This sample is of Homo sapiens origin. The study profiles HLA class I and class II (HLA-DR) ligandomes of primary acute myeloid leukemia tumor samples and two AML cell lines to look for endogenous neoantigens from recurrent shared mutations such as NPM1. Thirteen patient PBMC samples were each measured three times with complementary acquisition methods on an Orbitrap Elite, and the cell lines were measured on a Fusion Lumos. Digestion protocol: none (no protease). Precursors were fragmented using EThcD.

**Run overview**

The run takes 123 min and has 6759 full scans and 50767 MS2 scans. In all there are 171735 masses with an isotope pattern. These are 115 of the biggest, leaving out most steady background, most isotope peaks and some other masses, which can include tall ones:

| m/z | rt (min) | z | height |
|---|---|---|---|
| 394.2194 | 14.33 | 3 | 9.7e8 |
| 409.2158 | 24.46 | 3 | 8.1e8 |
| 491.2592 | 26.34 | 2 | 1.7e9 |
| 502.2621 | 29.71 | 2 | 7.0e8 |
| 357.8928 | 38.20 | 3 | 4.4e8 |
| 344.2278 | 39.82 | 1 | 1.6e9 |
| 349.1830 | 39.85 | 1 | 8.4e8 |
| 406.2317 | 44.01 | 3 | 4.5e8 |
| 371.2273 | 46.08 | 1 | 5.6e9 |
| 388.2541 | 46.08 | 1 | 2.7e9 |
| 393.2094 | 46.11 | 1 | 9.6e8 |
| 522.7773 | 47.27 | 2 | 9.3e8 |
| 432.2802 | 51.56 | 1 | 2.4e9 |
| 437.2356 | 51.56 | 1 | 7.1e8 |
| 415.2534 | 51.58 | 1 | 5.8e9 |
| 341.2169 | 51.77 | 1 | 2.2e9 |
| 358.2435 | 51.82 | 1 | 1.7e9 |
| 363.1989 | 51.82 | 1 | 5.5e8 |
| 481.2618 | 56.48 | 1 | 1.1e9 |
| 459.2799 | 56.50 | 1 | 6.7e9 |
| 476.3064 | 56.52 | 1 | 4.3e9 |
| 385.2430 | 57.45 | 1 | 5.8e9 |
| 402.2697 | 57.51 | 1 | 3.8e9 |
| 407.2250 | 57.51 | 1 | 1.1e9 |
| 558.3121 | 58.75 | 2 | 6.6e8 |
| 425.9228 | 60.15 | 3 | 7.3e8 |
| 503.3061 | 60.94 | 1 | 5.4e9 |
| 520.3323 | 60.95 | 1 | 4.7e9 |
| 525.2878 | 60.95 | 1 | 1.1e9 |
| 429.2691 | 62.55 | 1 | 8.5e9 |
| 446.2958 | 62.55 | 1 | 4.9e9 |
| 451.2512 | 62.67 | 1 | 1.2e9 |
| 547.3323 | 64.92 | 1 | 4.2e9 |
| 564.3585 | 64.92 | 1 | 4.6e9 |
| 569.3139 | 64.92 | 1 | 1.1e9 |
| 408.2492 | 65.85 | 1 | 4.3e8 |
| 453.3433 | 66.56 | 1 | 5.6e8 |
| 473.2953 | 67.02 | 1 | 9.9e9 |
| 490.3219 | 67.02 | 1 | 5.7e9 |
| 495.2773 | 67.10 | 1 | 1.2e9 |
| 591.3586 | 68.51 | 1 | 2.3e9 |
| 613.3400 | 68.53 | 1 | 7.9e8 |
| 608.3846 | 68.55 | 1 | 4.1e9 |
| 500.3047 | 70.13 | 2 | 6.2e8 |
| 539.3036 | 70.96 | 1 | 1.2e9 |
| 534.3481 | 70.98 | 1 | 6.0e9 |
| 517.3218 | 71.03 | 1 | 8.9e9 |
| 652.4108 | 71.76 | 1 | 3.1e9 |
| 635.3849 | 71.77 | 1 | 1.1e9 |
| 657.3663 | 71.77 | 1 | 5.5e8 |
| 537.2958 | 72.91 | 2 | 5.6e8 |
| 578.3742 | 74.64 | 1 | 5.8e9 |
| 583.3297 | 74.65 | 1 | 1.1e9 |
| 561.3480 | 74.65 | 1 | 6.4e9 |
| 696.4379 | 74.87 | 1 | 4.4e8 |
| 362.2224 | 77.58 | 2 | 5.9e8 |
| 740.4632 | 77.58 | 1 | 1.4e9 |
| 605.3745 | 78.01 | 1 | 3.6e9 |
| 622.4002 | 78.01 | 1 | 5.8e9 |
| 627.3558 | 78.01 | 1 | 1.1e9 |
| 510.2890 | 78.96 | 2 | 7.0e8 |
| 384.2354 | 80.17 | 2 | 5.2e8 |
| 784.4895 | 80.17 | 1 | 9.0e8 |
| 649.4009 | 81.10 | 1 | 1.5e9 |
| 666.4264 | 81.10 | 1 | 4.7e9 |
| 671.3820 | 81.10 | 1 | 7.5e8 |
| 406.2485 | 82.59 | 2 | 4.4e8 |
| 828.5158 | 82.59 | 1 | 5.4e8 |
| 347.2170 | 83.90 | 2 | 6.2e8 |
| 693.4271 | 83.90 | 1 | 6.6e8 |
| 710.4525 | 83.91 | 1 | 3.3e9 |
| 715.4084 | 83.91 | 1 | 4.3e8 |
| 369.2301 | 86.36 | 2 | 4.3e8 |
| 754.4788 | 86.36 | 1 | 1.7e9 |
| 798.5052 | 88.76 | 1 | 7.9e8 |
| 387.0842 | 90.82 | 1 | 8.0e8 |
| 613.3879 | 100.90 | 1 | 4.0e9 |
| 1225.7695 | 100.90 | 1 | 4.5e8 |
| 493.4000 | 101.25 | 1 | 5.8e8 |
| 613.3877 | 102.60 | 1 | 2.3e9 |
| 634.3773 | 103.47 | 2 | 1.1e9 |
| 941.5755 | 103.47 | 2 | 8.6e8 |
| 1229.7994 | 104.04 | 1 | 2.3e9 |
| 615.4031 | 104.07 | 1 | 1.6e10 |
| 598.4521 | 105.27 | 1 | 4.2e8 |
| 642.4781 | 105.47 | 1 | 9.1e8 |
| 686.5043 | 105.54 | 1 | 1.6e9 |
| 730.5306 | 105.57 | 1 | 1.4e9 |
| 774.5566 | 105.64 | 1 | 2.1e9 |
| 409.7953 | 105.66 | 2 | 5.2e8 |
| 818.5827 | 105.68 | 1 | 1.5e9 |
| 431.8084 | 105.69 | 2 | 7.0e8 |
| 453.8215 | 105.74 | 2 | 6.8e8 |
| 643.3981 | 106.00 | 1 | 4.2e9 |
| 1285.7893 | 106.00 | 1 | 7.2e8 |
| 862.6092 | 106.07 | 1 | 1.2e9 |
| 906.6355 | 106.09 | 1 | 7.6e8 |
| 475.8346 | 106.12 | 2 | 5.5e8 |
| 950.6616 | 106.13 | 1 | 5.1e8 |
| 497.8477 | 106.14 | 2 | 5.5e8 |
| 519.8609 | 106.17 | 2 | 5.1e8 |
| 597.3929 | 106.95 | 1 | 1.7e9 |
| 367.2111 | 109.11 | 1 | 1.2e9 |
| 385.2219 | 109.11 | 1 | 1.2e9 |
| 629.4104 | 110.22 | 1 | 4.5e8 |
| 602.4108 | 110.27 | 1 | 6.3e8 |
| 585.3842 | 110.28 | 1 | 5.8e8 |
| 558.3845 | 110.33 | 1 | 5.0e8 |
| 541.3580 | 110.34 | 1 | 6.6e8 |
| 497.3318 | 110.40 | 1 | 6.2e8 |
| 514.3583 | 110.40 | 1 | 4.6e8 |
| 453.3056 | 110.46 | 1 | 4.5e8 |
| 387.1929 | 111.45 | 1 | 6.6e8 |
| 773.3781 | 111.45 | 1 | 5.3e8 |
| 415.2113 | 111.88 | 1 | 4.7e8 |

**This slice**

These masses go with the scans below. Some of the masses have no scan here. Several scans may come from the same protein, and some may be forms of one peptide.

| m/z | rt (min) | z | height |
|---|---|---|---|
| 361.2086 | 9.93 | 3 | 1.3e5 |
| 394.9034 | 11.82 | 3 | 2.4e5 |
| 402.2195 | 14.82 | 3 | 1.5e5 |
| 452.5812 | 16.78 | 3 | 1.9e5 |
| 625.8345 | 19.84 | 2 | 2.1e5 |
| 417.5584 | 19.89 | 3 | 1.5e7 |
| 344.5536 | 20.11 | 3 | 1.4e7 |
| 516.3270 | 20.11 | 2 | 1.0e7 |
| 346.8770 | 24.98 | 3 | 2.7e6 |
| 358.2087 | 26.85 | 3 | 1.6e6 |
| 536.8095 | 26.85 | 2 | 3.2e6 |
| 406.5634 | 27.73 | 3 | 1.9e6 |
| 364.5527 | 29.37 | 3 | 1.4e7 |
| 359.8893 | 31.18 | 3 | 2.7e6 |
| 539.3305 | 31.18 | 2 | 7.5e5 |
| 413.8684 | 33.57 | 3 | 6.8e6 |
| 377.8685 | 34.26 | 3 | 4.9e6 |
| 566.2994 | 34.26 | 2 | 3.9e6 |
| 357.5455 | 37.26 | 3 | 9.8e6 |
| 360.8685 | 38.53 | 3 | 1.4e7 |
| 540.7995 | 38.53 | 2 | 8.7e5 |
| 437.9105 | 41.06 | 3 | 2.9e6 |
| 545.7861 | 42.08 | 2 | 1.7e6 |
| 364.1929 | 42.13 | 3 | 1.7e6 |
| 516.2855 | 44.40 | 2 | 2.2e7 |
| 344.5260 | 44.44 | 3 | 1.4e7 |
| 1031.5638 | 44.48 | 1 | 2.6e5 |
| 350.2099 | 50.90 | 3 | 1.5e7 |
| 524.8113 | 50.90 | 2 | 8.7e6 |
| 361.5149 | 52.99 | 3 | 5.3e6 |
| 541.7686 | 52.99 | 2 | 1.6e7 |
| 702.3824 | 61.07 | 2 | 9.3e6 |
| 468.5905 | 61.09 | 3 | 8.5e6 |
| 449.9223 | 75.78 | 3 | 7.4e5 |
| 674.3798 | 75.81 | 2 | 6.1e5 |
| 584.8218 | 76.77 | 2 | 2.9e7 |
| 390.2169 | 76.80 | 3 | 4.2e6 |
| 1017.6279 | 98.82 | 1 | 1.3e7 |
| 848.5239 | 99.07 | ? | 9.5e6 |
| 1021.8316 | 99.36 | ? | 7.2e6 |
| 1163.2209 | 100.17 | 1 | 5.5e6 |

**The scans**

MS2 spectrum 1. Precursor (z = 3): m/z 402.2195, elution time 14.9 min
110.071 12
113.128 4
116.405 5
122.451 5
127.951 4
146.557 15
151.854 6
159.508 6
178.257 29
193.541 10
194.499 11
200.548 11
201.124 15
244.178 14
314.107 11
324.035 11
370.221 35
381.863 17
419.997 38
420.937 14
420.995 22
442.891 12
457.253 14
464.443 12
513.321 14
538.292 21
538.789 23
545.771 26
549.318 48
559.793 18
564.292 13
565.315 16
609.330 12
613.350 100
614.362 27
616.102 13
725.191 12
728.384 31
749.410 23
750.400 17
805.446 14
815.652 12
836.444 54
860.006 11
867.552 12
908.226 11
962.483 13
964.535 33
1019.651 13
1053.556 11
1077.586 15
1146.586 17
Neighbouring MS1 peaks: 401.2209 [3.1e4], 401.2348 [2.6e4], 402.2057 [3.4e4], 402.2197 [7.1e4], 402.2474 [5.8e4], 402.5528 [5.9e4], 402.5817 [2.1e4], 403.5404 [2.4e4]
Fragment annotation: 609.330 y5, 244.178 z2 +LK, 749.410 z6, 836.444 z7 +S, 964.535 z8 +K, 370.221 c3 +HSK, 457.253 c4 +S, 613.350 c5 +R, 728.384 c6 +D, 962.483 c8 +SF, 538.292 c9++ +L, 110.071 immonium H, 538.789 c9++ iso1
Proposed sequence: HSKSRDSFLK [99%]
Protein: Large ribosomal subunit protein eL21 (RPL21, P46778)

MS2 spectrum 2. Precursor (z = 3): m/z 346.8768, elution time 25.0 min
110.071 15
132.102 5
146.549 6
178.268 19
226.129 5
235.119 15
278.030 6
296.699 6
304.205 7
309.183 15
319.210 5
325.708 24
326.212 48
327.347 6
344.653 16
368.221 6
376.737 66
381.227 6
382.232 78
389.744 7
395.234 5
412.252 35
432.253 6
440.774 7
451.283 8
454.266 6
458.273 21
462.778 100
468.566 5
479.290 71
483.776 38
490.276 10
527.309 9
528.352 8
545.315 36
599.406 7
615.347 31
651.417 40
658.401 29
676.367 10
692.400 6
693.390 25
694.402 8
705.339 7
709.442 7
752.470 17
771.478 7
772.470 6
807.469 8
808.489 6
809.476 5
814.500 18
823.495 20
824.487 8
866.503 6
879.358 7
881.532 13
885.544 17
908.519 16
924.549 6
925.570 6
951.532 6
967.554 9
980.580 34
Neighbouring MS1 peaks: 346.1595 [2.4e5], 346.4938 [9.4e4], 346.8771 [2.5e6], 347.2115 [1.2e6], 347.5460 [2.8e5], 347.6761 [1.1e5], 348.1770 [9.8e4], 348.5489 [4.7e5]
Fragment annotation: 132.102 y1 +L, 451.283 y8++, 545.315 z5, 658.401 z6 +L, 814.500 z7 +R, 885.544 z8 +A, 368.221 b6++, 454.266 b8++ +AT, 226.129 c2 +HA, 382.232 c3 +R, 651.417 c5 +LR, 326.212 c5++, 752.470 c6 +T, 376.737 c6++, 823.495 c7 +A, 412.252 c7++, 924.549 c8 +T, 462.778 c8++, 309.183 b5-NH3++, 395.234 b7-NH3++, 110.071 immonium H
Proposed sequence: HARLRTATL [99%]
Protein: 26S proteasome non-ATPase regulatory subunit 3 (PSMD3, O43242)

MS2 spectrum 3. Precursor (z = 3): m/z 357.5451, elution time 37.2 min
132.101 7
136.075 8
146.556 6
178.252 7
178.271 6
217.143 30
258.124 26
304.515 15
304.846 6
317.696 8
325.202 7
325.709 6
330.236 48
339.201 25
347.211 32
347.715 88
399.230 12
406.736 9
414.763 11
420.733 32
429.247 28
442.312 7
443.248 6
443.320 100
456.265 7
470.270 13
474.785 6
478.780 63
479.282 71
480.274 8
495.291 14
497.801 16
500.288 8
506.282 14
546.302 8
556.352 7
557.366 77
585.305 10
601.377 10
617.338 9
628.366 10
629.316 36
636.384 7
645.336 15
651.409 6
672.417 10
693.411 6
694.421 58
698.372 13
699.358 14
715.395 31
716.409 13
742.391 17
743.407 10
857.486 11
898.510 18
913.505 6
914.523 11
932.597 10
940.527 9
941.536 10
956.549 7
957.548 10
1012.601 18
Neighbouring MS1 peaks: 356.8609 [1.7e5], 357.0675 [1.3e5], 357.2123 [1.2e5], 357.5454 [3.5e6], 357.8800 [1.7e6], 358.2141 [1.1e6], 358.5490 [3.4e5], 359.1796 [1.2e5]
Fragment annotation: 132.101 y1 +L, 645.336 y5, 914.523 y7 +RL, 629.316 z5, 898.510 z7 +RL, 339.201 b5++, 420.733 b6++ +Y, 470.270 b7++ +V, 330.236 c2 +RR, 443.320 c3 +L, 557.366 c4 +N, 694.421 c5 +H, 347.715 c5++, 857.486 c6 +Y, 429.247 c6++, 956.549 c7 +V, 478.780 c7++, 743.407 z6+H, 442.312 c3-H, 556.352 c4-H, 693.411 c5-H, 136.075 immonium Y, 479.282 c7++ iso1
Proposed sequence: RRLNHYVL [99%]
Protein: 26S proteasome non-ATPase regulatory subunit 3 (PSMD3, O43242)

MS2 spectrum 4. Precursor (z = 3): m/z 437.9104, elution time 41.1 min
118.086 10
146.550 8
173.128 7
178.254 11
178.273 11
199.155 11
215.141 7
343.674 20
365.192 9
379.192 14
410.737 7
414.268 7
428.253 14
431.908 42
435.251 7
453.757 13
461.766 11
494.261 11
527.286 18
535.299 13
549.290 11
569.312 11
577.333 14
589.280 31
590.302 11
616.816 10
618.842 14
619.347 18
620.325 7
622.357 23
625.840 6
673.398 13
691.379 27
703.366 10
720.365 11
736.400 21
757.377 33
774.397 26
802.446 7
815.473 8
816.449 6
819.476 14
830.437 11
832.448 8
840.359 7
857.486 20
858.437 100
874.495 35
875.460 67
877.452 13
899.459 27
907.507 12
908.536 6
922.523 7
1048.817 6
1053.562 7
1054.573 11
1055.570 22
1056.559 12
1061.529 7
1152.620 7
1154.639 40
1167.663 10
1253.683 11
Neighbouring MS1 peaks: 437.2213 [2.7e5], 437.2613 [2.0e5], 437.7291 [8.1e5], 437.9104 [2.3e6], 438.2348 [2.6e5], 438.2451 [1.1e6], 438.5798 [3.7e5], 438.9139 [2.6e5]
Fragment annotation: 922.523 y7, 461.766 y7++, 535.299 y8++ +F, 414.268 z3 +RVR, 577.333 z4 +Y, 691.379 z5 +N, 819.476 z6 +K, 453.757 z7++ +S, 1053.562 z8 +F, 527.286 z8++, 569.312 b9++, 494.261 c4, 622.357 c5 +K, 736.400 c6 +N, 899.459 c7 +Y, 1055.570 c8 +R, 1154.639 c9 +V, 907.507 z7+H, 1167.663 z9+H, 215.141 a2, 431.908 precursor-H2O+++
Proposed sequence: EIFSKNYRVR [99%]
Protein: DNA-directed RNA polymerase III subunit RPC5 (POLR3E, Q9NVU0)

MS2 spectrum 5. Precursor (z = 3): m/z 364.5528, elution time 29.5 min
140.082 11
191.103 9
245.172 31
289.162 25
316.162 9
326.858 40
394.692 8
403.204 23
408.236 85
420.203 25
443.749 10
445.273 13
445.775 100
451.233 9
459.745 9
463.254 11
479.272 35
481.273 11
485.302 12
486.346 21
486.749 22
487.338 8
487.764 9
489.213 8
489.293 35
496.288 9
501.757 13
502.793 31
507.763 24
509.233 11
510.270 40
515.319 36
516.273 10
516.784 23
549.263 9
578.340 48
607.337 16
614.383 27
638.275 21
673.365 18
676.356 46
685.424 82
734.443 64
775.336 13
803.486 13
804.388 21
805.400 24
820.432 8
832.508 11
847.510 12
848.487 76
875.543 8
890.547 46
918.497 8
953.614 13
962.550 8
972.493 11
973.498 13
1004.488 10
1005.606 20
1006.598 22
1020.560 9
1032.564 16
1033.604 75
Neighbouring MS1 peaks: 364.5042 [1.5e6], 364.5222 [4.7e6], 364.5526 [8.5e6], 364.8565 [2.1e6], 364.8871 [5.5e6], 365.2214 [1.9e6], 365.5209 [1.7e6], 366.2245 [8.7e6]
Fragment annotation: 515.319 z4, 614.383 z5 +V, 685.424 z6 +A, 848.487 z7 +Y, 502.793 z8++ +R, 245.172 c2 +AR, 408.236 c3 +Y, 479.272 c4 +A, 578.340 c5 +V, 734.443 c6 +R, 890.547 c7 +R, 445.775 c7++, 489.293 c8++ +S
Proposed sequence: ARYAVRRSL [99%]
Protein: Ankyrin repeat and SOCS box protein 8 (ASB8, Q9H765)

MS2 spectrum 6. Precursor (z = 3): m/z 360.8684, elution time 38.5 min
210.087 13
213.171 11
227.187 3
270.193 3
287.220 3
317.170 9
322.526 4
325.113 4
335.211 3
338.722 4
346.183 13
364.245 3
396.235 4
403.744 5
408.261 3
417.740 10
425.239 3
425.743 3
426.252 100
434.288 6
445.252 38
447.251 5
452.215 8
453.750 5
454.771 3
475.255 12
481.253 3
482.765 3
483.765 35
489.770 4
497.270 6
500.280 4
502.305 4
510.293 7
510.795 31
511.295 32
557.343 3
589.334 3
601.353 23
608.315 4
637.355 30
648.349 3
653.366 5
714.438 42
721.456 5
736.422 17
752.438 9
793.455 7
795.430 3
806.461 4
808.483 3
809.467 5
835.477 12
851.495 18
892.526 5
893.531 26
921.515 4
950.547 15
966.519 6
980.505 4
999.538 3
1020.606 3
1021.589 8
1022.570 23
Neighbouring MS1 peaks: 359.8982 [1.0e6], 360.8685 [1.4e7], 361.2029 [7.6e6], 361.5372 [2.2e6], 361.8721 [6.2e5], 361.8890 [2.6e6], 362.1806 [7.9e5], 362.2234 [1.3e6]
Fragment annotation: 497.270 y4, 752.438 y6 +VR, 454.771 y7++ +R, 322.526 y8+++ +G, 481.253 z4, 637.355 z5 +R, 736.422 z6 +V, 892.526 z7 +R, 417.740 b7++, 475.255 b8++ +D, 346.183 c3 +DGR, 445.252 c4 +V, 601.353 c5 +R, 714.438 c6 +I, 851.495 c7 +H, 426.252 c7++, 966.519 c8 +D, 483.765 c8++, 893.531 z7+H, 950.547 z8+H, 270.193 int(RI)
Proposed sequence: DGRVRIHDL [99%]
Protein: F-box/WD repeat-containing protein 8 (FBXW8, Q8N3Y1)

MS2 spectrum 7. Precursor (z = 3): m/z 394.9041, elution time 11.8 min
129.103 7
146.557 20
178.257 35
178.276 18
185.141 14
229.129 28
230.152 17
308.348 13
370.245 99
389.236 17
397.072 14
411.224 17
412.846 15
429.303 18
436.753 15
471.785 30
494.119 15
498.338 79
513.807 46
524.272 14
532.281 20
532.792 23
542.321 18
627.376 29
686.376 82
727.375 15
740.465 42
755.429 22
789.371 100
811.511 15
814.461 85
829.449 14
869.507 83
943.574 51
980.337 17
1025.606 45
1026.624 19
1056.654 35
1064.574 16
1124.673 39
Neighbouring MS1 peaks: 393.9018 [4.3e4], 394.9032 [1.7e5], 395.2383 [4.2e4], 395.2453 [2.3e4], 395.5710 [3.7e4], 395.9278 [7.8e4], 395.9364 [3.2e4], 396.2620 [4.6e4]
Fragment annotation: nothing assigned
Proposed sequence: no peptide assigned

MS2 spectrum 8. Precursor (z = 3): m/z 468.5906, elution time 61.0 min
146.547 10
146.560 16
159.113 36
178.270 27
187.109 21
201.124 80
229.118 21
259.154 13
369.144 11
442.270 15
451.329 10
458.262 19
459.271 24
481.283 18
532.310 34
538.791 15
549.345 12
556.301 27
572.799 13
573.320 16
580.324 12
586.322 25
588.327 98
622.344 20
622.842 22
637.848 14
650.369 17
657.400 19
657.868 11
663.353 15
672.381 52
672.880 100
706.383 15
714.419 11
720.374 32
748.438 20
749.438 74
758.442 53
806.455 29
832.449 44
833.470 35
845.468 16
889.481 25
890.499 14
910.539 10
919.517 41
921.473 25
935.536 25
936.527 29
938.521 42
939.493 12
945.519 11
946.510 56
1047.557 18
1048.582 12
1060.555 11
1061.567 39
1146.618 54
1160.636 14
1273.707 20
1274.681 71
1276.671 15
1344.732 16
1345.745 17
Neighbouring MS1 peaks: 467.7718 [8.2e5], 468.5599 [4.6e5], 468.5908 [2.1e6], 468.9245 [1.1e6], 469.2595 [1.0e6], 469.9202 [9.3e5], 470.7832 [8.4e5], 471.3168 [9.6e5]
Fragment annotation: 532.310 y5, 663.353 y6 +M, 720.374 y7 +G, 481.283 y9++ +IK, 538.791 y10++ +D, 588.327 y11++ +V, 259.154 z2 +QK, 459.271 z4 +TV, 832.449 z8, 945.519 z9 +I, 1060.555 z10 +D, 580.324 z11++ +V, 229.118 b2 +DI, 556.301 b5 +VDI, 573.320 c5, 758.442 c7 +KG, 889.481 c8 +M, 946.510 c9 +G, 1047.557 c10 +T, 1146.618 c11 +V, 1274.681 c12 +Q, 637.848 c12++, 458.262 y4-NH3, 1061.567 z10+H, 1160.636 z11+H, 201.124 a2
Proposed sequence: DIVDIKGMGTVQK [99%]
Protein: Large ribosomal subunit protein eL21 (RPL21, P46778)

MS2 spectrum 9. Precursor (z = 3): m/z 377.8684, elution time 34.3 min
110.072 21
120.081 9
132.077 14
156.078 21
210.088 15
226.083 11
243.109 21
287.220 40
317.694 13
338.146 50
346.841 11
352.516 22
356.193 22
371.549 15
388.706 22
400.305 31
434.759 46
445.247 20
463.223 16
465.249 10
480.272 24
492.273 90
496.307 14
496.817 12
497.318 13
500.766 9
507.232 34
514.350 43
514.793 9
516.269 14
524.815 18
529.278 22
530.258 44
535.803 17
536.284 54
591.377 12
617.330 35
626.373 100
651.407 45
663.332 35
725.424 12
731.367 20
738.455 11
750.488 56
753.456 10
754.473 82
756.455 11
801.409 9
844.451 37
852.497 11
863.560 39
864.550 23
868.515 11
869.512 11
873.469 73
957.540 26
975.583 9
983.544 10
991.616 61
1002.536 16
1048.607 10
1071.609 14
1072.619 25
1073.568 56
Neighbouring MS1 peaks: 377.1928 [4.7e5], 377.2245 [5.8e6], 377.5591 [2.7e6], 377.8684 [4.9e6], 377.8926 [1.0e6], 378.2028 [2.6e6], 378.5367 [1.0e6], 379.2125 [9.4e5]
Fragment annotation: 388.706 y6++, 445.247 y7++ +L, 507.232 z4, 663.332 z5 +R, 873.469 z7 +LP, 243.109 b2 +NQ, 356.193 b3 +L, 132.077 c1 +N, 626.373 c5, 754.473 c6 +K, 868.515 c7 +N, 434.759 c7++, 983.544 c8 +D, 492.273 c8++, 500.766 y8-NH3++, 1002.536 z8+H, 226.083 b2-NH3, 753.456 c6-H, 120.081 immonium F, 869.512 c7 iso1
Proposed sequence: NQLPRKNDF [99%]
Protein: Programmed cell death protein 2 (PDCD2, Q16342)

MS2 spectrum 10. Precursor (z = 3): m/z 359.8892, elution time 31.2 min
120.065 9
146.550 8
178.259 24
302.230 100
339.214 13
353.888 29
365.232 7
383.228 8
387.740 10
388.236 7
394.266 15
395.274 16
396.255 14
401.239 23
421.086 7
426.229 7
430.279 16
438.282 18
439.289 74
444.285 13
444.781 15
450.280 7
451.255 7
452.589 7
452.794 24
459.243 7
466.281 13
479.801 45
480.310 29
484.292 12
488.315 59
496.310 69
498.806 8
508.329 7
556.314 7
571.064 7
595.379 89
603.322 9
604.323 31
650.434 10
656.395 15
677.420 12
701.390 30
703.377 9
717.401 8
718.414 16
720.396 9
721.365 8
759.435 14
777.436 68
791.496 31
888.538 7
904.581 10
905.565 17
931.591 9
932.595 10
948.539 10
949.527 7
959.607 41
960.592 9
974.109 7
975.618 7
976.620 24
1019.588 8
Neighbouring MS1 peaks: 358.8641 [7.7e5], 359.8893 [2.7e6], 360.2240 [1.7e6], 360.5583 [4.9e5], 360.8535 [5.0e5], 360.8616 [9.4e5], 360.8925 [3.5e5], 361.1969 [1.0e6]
Fragment annotation: 120.065 y1 +T, 401.239 y4 +PLA, 656.395 y7 +GVV, 484.292 z5, 777.436 z8 +HGV, 677.420 b6, 339.214 b6++, 387.740 b7++ +P, 444.285 b8++ +L, 479.801 b9++ +A, 302.230 c2 +RK, 439.289 c3 +H, 496.310 c4 +G, 595.379 c5 +V, 791.496 c7 +VP, 396.255 c7++, 904.581 c8 +L, 452.794 c8++, 975.618 c9 +A, 488.315 c9++, 383.228 y4-H2O, 438.282 c3-H, 394.266 a3, 353.888 precursor-H2O+++
Proposed sequence: RKHGVVPLAT [99%]
Protein: Large ribosomal subunit protein eL21 (RPL21, P46778)

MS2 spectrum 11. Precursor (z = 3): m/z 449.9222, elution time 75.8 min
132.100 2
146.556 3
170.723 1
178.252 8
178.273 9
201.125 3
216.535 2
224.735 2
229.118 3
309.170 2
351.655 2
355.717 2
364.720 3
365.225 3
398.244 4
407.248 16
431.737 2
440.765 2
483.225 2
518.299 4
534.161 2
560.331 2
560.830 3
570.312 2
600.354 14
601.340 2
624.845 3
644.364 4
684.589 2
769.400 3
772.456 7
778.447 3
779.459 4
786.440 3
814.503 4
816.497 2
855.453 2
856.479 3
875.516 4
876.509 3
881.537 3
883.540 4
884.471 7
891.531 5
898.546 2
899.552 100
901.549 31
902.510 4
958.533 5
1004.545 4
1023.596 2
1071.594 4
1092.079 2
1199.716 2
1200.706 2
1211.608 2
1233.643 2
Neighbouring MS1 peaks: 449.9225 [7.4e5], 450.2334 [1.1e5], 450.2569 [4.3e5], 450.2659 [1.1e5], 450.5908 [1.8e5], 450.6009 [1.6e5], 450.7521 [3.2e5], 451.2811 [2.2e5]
Fragment annotation: 778.447 y7, 891.531 y8 +I, 560.331 y10++ +VE, 624.845 y11++ +E, 875.516 z8, 1004.545 z9 +E, 229.118 b2 +VE, 570.312 b5 +VEI, 884.471 b8 +GKE, 644.364 c6, 772.456 c7 +K, 958.533 c9 +EG, 1071.594 c10 +L, 1199.716 c11 +K, 600.354 c11++, 201.125 a2, 856.479 a8, 560.830 y10++ iso1
Proposed sequence: VEVEIGKEGLKF [99%]
Protein: Metal transporter CNNM3 (CNNM3, Q8NE01)

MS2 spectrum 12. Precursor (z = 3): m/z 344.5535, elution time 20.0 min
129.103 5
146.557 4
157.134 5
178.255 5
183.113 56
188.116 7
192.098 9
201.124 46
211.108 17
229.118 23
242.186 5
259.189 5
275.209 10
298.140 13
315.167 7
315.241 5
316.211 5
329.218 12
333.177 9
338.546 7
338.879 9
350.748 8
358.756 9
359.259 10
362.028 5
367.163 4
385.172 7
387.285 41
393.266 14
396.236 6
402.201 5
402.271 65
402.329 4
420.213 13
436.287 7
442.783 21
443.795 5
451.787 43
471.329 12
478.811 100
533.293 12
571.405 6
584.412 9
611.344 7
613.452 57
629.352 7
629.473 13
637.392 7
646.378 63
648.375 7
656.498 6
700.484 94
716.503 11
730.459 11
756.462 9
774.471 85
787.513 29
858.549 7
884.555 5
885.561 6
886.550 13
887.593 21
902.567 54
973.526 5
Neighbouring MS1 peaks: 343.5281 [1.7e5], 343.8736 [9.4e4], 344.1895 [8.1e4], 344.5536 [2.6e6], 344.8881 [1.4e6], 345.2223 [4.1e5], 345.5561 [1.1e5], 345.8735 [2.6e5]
Fragment annotation: 275.209 y2 +KK, 629.473 y5 +IIK, 315.241 y5++, 716.503 y6 +S, 358.756 y6++, 402.271 y7++ +S, 259.189 z2 +KK, 387.285 z3 +K, 613.452 z5 +II, 700.484 z6 +S, 350.748 z6++, 787.513 z7 +S, 443.795 z8++ +V, 229.118 b2 +EV, 629.352 b6, 333.177 c3 +EVS, 420.213 c4 +S, 533.293 c5 +I, 646.378 c6 +I, 774.471 c7 +K, 902.567 c8 +K, 451.787 c8++, 129.103 y1-H2O, 393.266 y7-H2O++, 887.593 z8+H, 211.108 b2-H2O, 298.140 b3-H2O, 385.172 b4-H2O, 611.344 b6-H2O, 201.124 a2, 338.546 precursor-H2O+++, 338.879 precursor-NH3+++, 242.186 int(IK)
Proposed sequence: EVSSIIKKK [99%]
Protein: ADP-ribosylation factor GTPase-activating protein 3 (ARFGAP3, Q9NP61)

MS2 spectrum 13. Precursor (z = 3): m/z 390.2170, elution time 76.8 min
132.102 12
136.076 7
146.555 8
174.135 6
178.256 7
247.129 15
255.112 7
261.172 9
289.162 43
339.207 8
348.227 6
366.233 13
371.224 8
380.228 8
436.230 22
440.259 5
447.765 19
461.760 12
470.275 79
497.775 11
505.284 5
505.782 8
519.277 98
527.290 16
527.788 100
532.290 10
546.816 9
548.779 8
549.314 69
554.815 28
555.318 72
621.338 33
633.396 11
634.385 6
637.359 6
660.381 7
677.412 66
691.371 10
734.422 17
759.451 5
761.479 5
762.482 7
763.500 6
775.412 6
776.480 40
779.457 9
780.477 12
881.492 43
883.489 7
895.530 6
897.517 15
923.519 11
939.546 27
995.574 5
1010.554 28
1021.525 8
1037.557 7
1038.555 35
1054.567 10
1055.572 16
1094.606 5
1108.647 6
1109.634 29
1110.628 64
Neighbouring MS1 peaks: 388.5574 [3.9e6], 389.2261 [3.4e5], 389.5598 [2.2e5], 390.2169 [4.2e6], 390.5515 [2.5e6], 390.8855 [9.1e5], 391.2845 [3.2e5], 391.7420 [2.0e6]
Fragment annotation: 132.102 y1 +L, 247.129 y2 +D, 637.359 y5 +KVY, 897.517 y7 +FL, 621.338 z5, 734.422 z6 +L, 881.492 z7 +F, 532.290 b4, 660.381 b5 +K, 759.451 b6 +V, 380.228 b6++, 461.760 b7++ +Y, 519.277 b8++ +D, 289.162 c2 +DR, 436.230 c3 +F, 549.314 c4 +L, 677.412 c5 +K, 339.207 c5++, 776.480 c6 +V, 939.546 c7 +Y, 470.275 c7++, 1054.567 c8 +D, 527.788 c8++, 255.112 b2-NH3, 371.224 b6-H2O++, 136.076 immonium Y
Proposed sequence: DRFLKVYDL [99%]
Protein: PAN2-PAN3 deadenylation complex catalytic subunit PAN2 (PAN2, Q504Q3)

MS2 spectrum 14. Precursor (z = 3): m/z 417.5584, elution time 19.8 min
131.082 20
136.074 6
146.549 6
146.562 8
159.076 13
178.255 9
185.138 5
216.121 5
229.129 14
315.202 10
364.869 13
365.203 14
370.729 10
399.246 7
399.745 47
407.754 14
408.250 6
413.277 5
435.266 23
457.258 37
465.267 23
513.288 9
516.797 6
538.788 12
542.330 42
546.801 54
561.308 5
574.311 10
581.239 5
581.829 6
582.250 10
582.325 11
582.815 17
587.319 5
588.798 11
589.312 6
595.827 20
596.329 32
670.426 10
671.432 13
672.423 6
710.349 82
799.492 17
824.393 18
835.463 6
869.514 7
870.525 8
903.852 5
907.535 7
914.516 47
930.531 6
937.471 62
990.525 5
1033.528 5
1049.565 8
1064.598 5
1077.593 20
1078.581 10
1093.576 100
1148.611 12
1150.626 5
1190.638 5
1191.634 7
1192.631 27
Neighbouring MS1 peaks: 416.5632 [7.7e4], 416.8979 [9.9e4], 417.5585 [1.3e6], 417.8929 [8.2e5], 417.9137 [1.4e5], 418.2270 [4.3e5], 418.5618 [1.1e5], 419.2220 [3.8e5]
Fragment annotation: 407.754 y6++, 465.267 y7++ +D, 546.801 y8++ +Y, 364.869 y8+++, 582.325 y9++ +A, 315.202 z2 +RR, 542.330 z4 +NI, 670.426 z5 +K, 399.745 z6++ +Q, 457.258 z7++ +D, 574.311 z9++ +AY, 159.076 b2 +SA, 582.250 c5, 710.349 c6 +K, 824.393 c7 +N, 937.471 c8 +I, 1093.576 c9 +R, 399.246 y6-NH3++, 671.432 z5+H, 799.492 z6+H, 914.516 z7+H, 131.082 a2, 136.074 immonium Y, 365.203 y8+++ iso1
Proposed sequence: SAYDQKNIRR [99%]
Protein: Transcription factor Dp-1 (TFDP1, Q14186) (or a close relative)

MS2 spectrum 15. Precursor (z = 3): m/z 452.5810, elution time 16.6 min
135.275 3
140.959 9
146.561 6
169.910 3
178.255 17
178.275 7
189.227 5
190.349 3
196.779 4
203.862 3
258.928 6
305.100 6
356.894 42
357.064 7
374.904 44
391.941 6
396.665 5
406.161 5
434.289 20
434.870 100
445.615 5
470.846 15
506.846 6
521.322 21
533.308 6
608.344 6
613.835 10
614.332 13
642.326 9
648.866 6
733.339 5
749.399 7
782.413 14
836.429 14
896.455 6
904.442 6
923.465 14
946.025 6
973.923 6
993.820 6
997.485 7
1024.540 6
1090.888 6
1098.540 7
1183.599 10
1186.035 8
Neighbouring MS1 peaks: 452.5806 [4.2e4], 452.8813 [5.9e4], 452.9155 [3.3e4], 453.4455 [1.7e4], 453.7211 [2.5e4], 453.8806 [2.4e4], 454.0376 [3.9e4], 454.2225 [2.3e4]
Fragment annotation: 749.399 z7, 836.429 z8 +S, 923.465 z9 +S, 1183.599 z11 +LF, 434.289 c3 +RLF, 521.322 c4 +S, 608.344 c5 +S, 782.413 c7 +SS, 896.455 c8 +N, 1098.540 c10 +TT, 613.835 c11++ +K, 614.332 c11++ iso1
Proposed sequence: RLFSSSSNTTKK [99%]
Protein: C-Jun-amino-terminal kinase-interacting protein 4 (SPAG9, O60271)

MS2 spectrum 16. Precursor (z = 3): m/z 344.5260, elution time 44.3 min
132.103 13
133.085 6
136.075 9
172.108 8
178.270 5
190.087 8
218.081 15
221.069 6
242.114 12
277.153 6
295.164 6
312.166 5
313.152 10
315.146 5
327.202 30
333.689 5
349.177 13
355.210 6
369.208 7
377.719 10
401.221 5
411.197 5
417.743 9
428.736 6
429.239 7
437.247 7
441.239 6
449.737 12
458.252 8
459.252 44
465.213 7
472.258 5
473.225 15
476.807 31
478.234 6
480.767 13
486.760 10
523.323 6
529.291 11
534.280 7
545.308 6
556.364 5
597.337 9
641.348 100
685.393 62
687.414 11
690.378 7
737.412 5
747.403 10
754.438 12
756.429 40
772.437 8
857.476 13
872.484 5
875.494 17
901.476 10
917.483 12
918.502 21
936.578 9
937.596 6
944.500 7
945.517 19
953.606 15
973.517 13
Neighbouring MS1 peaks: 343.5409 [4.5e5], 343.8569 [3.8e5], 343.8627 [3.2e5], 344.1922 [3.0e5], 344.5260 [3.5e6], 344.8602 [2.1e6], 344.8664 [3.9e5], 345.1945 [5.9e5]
Fragment annotation: 132.103 y1 +L, 295.164 y2 +Y, 545.308 y4 +HL, 772.437 y6 +AR, 437.247 y7++ +T, 480.767 y8++ +S, 529.291 z4, 685.393 z5 +R, 756.429 z6 +A, 857.476 z7 +T, 429.239 z7++, 944.500 z8 +S, 737.412 b7, 369.208 b7++, 277.153 c3 +AST, 641.348 c6 +ARH, 754.438 c7 +L, 377.719 c7++, 917.483 c8 +Y, 459.252 c8++, 428.736 y7-NH3++, 472.258 y8-NH3++, 945.517 z8+H, 242.114 b3-H2O, 313.152 b4-H2O, 136.075 immonium Y
Proposed sequence: ASTARHLYL [99%]
Protein: Small ribosomal subunit protein eS19 (RPS19, P39019)

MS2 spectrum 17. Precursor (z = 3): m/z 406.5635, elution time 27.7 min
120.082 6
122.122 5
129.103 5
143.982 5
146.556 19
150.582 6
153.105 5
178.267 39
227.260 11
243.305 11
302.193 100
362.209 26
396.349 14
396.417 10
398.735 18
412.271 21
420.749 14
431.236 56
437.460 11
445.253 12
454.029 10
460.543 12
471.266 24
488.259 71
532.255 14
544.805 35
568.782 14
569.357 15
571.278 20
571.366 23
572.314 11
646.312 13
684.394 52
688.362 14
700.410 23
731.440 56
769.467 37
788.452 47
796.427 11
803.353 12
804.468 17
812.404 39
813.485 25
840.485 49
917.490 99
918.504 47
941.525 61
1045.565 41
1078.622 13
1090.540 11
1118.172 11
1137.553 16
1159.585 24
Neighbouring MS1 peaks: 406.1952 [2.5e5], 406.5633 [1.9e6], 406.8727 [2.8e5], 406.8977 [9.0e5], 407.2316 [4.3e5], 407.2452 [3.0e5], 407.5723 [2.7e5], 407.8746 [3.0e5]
Fragment annotation: 804.468 y7, 731.440 z6, 788.452 z7 +G, 917.490 z8 +E, 1045.565 z9 +Q, 302.193 c2 +RQ, 431.236 c3 +E, 488.259 c4 +G, 840.485 c7 +VPR, 420.749 c7++, 941.525 c8 +T, 471.266 c8++, 544.805 c9++ +F, 129.103 y1-H2O, 918.504 z8+H, 120.082 immonium F
Proposed sequence: RQEGVPRTFK [99%]
Protein: Transcription initiation factor IIB (GTF2B, Q00403)

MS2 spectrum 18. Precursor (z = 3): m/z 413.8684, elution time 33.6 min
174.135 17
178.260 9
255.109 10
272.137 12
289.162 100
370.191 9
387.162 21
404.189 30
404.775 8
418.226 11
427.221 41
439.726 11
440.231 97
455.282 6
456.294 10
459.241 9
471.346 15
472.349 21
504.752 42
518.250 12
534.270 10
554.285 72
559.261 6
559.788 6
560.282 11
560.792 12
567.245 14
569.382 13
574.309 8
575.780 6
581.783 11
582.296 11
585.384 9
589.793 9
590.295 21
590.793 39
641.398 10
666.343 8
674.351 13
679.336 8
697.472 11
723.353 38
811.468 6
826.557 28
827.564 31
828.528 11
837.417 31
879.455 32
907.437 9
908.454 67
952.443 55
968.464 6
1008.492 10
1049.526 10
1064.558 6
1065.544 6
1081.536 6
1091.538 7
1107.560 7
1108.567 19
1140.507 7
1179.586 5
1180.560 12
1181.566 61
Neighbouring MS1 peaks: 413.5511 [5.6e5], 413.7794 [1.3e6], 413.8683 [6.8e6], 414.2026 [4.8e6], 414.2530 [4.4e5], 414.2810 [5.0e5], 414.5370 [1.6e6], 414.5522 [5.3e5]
Fragment annotation: 534.270 y4, 427.221 y6++ +YR, 968.464 y7 +D, 518.250 z4, 674.351 z5 +R, 837.417 z6 +Y, 952.443 z7 +D, 272.137 b2 +DR, 387.162 b3 +D, 289.162 c2 +DR, 404.189 c3 +D, 723.353 c5 +YR, 879.455 c6 +R, 440.231 c6++, 1008.492 c7 +E, 504.752 c7++, 1107.560 c8 +V, 554.285 c8++, 255.109 b2-NH3
Proposed sequence: DRDYRREVM [99%]
Protein: WW domain-containing adapter protein with coiled-coil (WAC, Q9BTA9)

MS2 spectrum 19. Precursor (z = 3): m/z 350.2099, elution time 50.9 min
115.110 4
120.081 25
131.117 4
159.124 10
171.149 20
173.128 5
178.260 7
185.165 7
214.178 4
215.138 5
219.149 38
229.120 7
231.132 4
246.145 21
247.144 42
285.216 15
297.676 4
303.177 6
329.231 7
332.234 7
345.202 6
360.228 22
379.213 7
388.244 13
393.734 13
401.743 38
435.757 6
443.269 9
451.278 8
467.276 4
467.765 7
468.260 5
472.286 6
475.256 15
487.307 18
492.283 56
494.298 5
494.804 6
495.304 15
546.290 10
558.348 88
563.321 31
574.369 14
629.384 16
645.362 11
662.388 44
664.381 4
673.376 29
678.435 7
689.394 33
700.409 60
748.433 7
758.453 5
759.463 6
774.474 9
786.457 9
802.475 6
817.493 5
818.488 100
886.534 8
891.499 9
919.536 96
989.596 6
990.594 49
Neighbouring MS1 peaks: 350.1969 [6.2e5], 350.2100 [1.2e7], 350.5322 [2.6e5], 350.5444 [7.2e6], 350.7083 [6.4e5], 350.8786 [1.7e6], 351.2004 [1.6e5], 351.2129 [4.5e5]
Fragment annotation: 574.369 y5, 689.394 y6 +D, 345.202 y6++, 802.475 y7 +I, 401.743 y7++, 451.278 y8++ +V, 388.244 z3 +RTK, 487.307 z4 +V, 558.348 z5 +A, 673.376 z6 +D, 786.457 z7 +I, 393.734 z7++, 443.269 z8++ +V, 247.144 b2 +FV, 360.228 b3 +I, 475.256 b4 +D, 546.290 b5 +A, 645.362 b6 +V, 492.283 c4, 563.321 c5 +A, 662.388 c6 +V, 818.488 c7 +R, 919.536 c8 +T, 231.132 y2-NH3, 886.534 z8+H, 219.149 a2, 332.234 a3, 229.120 int(ID), 120.081 immonium F
Proposed sequence: FVIDAVRTK [99%]
Protein: Eukaryotic translation initiation factor 3 subunit M (EIF3M, Q7L2H7)

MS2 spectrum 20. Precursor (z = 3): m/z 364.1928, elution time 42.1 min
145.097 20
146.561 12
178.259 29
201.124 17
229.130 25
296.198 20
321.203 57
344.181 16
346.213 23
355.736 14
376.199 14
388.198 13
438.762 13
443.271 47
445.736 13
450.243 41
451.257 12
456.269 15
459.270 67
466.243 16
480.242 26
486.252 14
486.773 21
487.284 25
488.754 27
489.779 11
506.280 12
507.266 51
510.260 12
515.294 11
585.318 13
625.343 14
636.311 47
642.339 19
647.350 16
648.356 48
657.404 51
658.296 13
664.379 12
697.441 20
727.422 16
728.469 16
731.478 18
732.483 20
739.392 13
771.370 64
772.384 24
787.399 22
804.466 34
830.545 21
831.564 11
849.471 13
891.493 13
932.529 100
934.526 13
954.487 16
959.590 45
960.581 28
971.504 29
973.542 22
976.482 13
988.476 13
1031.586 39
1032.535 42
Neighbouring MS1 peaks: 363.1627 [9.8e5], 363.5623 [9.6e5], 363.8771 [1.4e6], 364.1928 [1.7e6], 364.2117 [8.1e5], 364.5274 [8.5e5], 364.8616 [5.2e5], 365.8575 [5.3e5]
Fragment annotation: 787.399 y7, 456.269 z4, 585.318 z5 +E, 642.339 z6 +G, 771.370 z7 +E, 388.198 b6++, 480.242 b8++ +PS, 321.203 c2 +FR, 450.243 c3 +E, 507.266 c4 +G, 636.311 c5 +E, 976.482 c8 +RPS, 488.754 c8++, 201.124 y2-H2O, 772.384 z7+H
Proposed sequence: FREGERPSL [99%]
Protein: Eukaryotic translation initiation factor 3 subunit M (EIF3M, Q7L2H7)

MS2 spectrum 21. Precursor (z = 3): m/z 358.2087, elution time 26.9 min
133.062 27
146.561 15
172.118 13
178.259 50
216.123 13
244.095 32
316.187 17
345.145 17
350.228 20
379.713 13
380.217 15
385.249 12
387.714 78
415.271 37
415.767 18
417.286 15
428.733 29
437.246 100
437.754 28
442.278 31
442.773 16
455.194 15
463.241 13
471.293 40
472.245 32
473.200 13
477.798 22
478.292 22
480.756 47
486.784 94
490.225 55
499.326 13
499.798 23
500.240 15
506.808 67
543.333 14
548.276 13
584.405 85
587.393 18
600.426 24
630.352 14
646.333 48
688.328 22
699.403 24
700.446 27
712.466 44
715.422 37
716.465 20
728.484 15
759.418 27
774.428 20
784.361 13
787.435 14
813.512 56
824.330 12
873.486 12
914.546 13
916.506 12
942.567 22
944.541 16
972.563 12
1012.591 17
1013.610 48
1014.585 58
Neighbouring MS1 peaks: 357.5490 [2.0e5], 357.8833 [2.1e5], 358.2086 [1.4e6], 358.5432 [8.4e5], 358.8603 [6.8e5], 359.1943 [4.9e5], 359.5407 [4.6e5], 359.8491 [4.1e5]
Fragment annotation: 600.426 y5, 728.484 y6 +Q, 415.271 y7++ +T, 584.405 z5, 712.466 z6 +Q, 813.512 z7 +T, 471.293 z8++ +Q, 244.095 b2 +DQ, 345.145 b3 +T, 473.200 b4 +Q, 428.733 b7++ +RKV, 133.062 c1 +D, 490.225 c4 +QTQ, 646.333 c5 +R, 774.428 c6 +K, 387.714 c6++, 873.486 c7 +V, 437.246 c7++, 972.563 c8 +V, 486.784 c8++, 455.194 b4-H2O
Proposed sequence: DQTQRKVVV [99%]
Protein: Eukaryotic translation initiation factor 3 subunit M (EIF3M, Q7L2H7)

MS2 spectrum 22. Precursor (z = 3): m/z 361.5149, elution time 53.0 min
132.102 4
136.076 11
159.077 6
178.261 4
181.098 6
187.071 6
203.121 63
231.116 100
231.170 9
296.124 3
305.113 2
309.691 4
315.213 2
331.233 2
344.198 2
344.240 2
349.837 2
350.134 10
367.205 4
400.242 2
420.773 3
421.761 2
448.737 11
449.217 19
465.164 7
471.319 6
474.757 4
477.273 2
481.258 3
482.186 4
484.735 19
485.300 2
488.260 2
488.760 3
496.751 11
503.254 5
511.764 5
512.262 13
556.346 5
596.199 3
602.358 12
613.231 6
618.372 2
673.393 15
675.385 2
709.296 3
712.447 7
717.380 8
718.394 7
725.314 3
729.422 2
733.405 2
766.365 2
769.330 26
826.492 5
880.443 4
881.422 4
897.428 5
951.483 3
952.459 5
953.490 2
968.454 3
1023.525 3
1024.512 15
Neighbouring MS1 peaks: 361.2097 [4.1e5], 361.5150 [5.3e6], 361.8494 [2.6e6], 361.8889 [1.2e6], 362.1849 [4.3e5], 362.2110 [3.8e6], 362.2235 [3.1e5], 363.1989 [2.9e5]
Fragment annotation: 132.102 y1 +L, 331.233 y3 +KA, 618.372 y5 +MR, 309.691 y5++, 733.405 y6 +D, 367.205 y6++, 448.737 y7++ +Y, 315.213 z3 +KAL, 471.319 z4 +R, 602.358 z5 +M, 717.380 z6 +D, 880.443 z7 +Y, 951.483 z8 +A, 187.071 b2 +DA, 350.134 b3 +Y, 465.164 b4 +D, 596.199 b5 +M, 482.186 c4, 613.231 c5 +M, 769.330 c6 +R, 897.428 c7 +K, 449.217 c7++, 968.454 c8 +A, 484.735 c8++, 718.394 z6+H, 159.077 a2, 136.076 immonium Y
Proposed sequence: DAYDMRKAL [99%]
Protein: N-alpha-acetyltransferase 20 (NAA20, P61599)

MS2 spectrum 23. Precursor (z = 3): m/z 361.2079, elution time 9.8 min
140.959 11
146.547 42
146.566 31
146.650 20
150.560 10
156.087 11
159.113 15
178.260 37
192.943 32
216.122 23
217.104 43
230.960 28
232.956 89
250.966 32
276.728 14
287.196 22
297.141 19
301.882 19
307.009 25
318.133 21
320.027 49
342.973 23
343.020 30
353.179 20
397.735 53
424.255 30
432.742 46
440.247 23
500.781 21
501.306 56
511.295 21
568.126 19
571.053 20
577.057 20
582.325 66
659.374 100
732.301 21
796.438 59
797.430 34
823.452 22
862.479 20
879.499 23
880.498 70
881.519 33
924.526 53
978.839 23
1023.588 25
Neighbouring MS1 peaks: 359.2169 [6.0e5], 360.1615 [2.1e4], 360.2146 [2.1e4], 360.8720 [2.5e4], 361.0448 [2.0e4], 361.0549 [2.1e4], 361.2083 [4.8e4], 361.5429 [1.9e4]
Fragment annotation: 397.735 y7++, 287.196 z2 +KR, 424.255 z3 +H, 582.325 z5 +TG, 879.499 z8 +TPV, 440.247 z8++, 501.306 c5, 659.374 c7 +TG, 796.438 c8 +H, 924.526 c9 +K, 880.498 z8+H, 159.113 a2
Proposed sequence: VSTPVTGHKR [99%]
Protein: Lipoma-preferred partner (LPP, Q93052)

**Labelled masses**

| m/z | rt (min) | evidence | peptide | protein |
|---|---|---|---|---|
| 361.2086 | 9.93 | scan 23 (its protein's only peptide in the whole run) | VSTPVTGHKR | LPP (rests on one peptide) |
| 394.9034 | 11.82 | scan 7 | unknown | - |
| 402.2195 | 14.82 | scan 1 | HSKSRDSFLK | RPL21 |
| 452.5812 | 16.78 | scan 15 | RLFSSSSNTTKK | SPAG9 |
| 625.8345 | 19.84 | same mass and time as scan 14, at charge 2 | SAYDQKNIRR | TFDP1 (or a close relative) |
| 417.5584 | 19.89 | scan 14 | SAYDQKNIRR | TFDP1 (or a close relative) |
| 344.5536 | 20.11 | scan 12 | EVSSIIKKK | ARFGAP3 |
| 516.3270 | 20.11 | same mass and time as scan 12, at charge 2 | EVSSIIKKK | ARFGAP3 |
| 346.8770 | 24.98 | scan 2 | HARLRTATL | PSMD3 |
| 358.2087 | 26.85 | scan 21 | DQTQRKVVV | EIF3M |
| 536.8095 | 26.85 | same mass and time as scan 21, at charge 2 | DQTQRKVVV | EIF3M |
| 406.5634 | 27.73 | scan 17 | RQEGVPRTFK | GTF2B |
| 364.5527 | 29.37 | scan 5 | ARYAVRRSL | ASB8 |
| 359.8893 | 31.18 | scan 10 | RKHGVVPLAT | RPL21 |
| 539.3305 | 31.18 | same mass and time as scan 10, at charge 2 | RKHGVVPLAT | RPL21 |
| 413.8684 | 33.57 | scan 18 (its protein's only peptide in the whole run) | DRDYRREVM | WAC (rests on one peptide) |
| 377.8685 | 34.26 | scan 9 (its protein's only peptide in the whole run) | NQLPRKNDF | PDCD2 (rests on one peptide) |
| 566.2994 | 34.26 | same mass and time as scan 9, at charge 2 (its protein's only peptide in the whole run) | NQLPRKNDF | PDCD2 (rests on one peptide) |
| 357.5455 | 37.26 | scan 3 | RRLNHYVL | PSMD3 |
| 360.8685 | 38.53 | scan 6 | DGRVRIHDL | FBXW8 |
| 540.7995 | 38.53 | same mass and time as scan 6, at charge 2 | DGRVRIHDL | FBXW8 |
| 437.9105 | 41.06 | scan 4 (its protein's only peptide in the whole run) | EIFSKNYRVR | POLR3E (rests on one peptide) |
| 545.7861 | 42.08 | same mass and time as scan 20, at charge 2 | FREGERPSL | EIF3M |
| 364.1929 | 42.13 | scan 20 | FREGERPSL | EIF3M |
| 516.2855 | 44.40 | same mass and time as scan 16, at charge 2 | ASTARHLYL | RPS19 |
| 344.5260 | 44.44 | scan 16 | ASTARHLYL | RPS19 |
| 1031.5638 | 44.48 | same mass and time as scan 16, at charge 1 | ASTARHLYL | RPS19 |
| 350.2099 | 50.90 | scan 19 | FVIDAVRTK | EIF3M |
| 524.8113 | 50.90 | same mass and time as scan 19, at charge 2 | FVIDAVRTK | EIF3M |
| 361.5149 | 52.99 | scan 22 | DAYDMRKAL | NAA20 |
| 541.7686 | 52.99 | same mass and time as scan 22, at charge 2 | DAYDMRKAL | NAA20 |
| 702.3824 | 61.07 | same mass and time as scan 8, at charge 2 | DIVDIKGMGTVQK | RPL21 |
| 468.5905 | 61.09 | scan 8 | DIVDIKGMGTVQK | RPL21 |
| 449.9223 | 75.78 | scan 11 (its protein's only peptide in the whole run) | VEVEIGKEGLKF | CNNM3 (rests on one peptide) |
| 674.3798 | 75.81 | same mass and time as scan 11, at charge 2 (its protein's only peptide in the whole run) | VEVEIGKEGLKF | CNNM3 (rests on one peptide) |
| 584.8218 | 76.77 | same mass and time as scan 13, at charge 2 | DRFLKVYDL | PAN2 |
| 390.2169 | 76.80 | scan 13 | DRFLKVYDL | PAN2 |
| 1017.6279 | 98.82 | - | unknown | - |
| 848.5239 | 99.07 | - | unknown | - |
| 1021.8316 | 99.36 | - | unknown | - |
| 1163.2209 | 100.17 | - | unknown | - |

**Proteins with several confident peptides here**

- Scans 1, 8 and 10: 3 peptides of Large ribosomal subunit protein eL21 (RPL21, P46778). These scans cover residues 20-29, 38-50 and 98-107 of its 160 residues.
- Scans 2 and 3: 2 peptides of 26S proteasome non-ATPase regulatory subunit 3 (PSMD3, O43242). These scans cover residues 106-113 and 232-240 of its 534 residues.
- Scans 19, 20 and 21: 3 peptides of Eukaryotic translation initiation factor 3 subunit M (EIF3M, Q7L2H7). These scans cover residues 93-101, 311-319 and 326-334 of its 374 residues.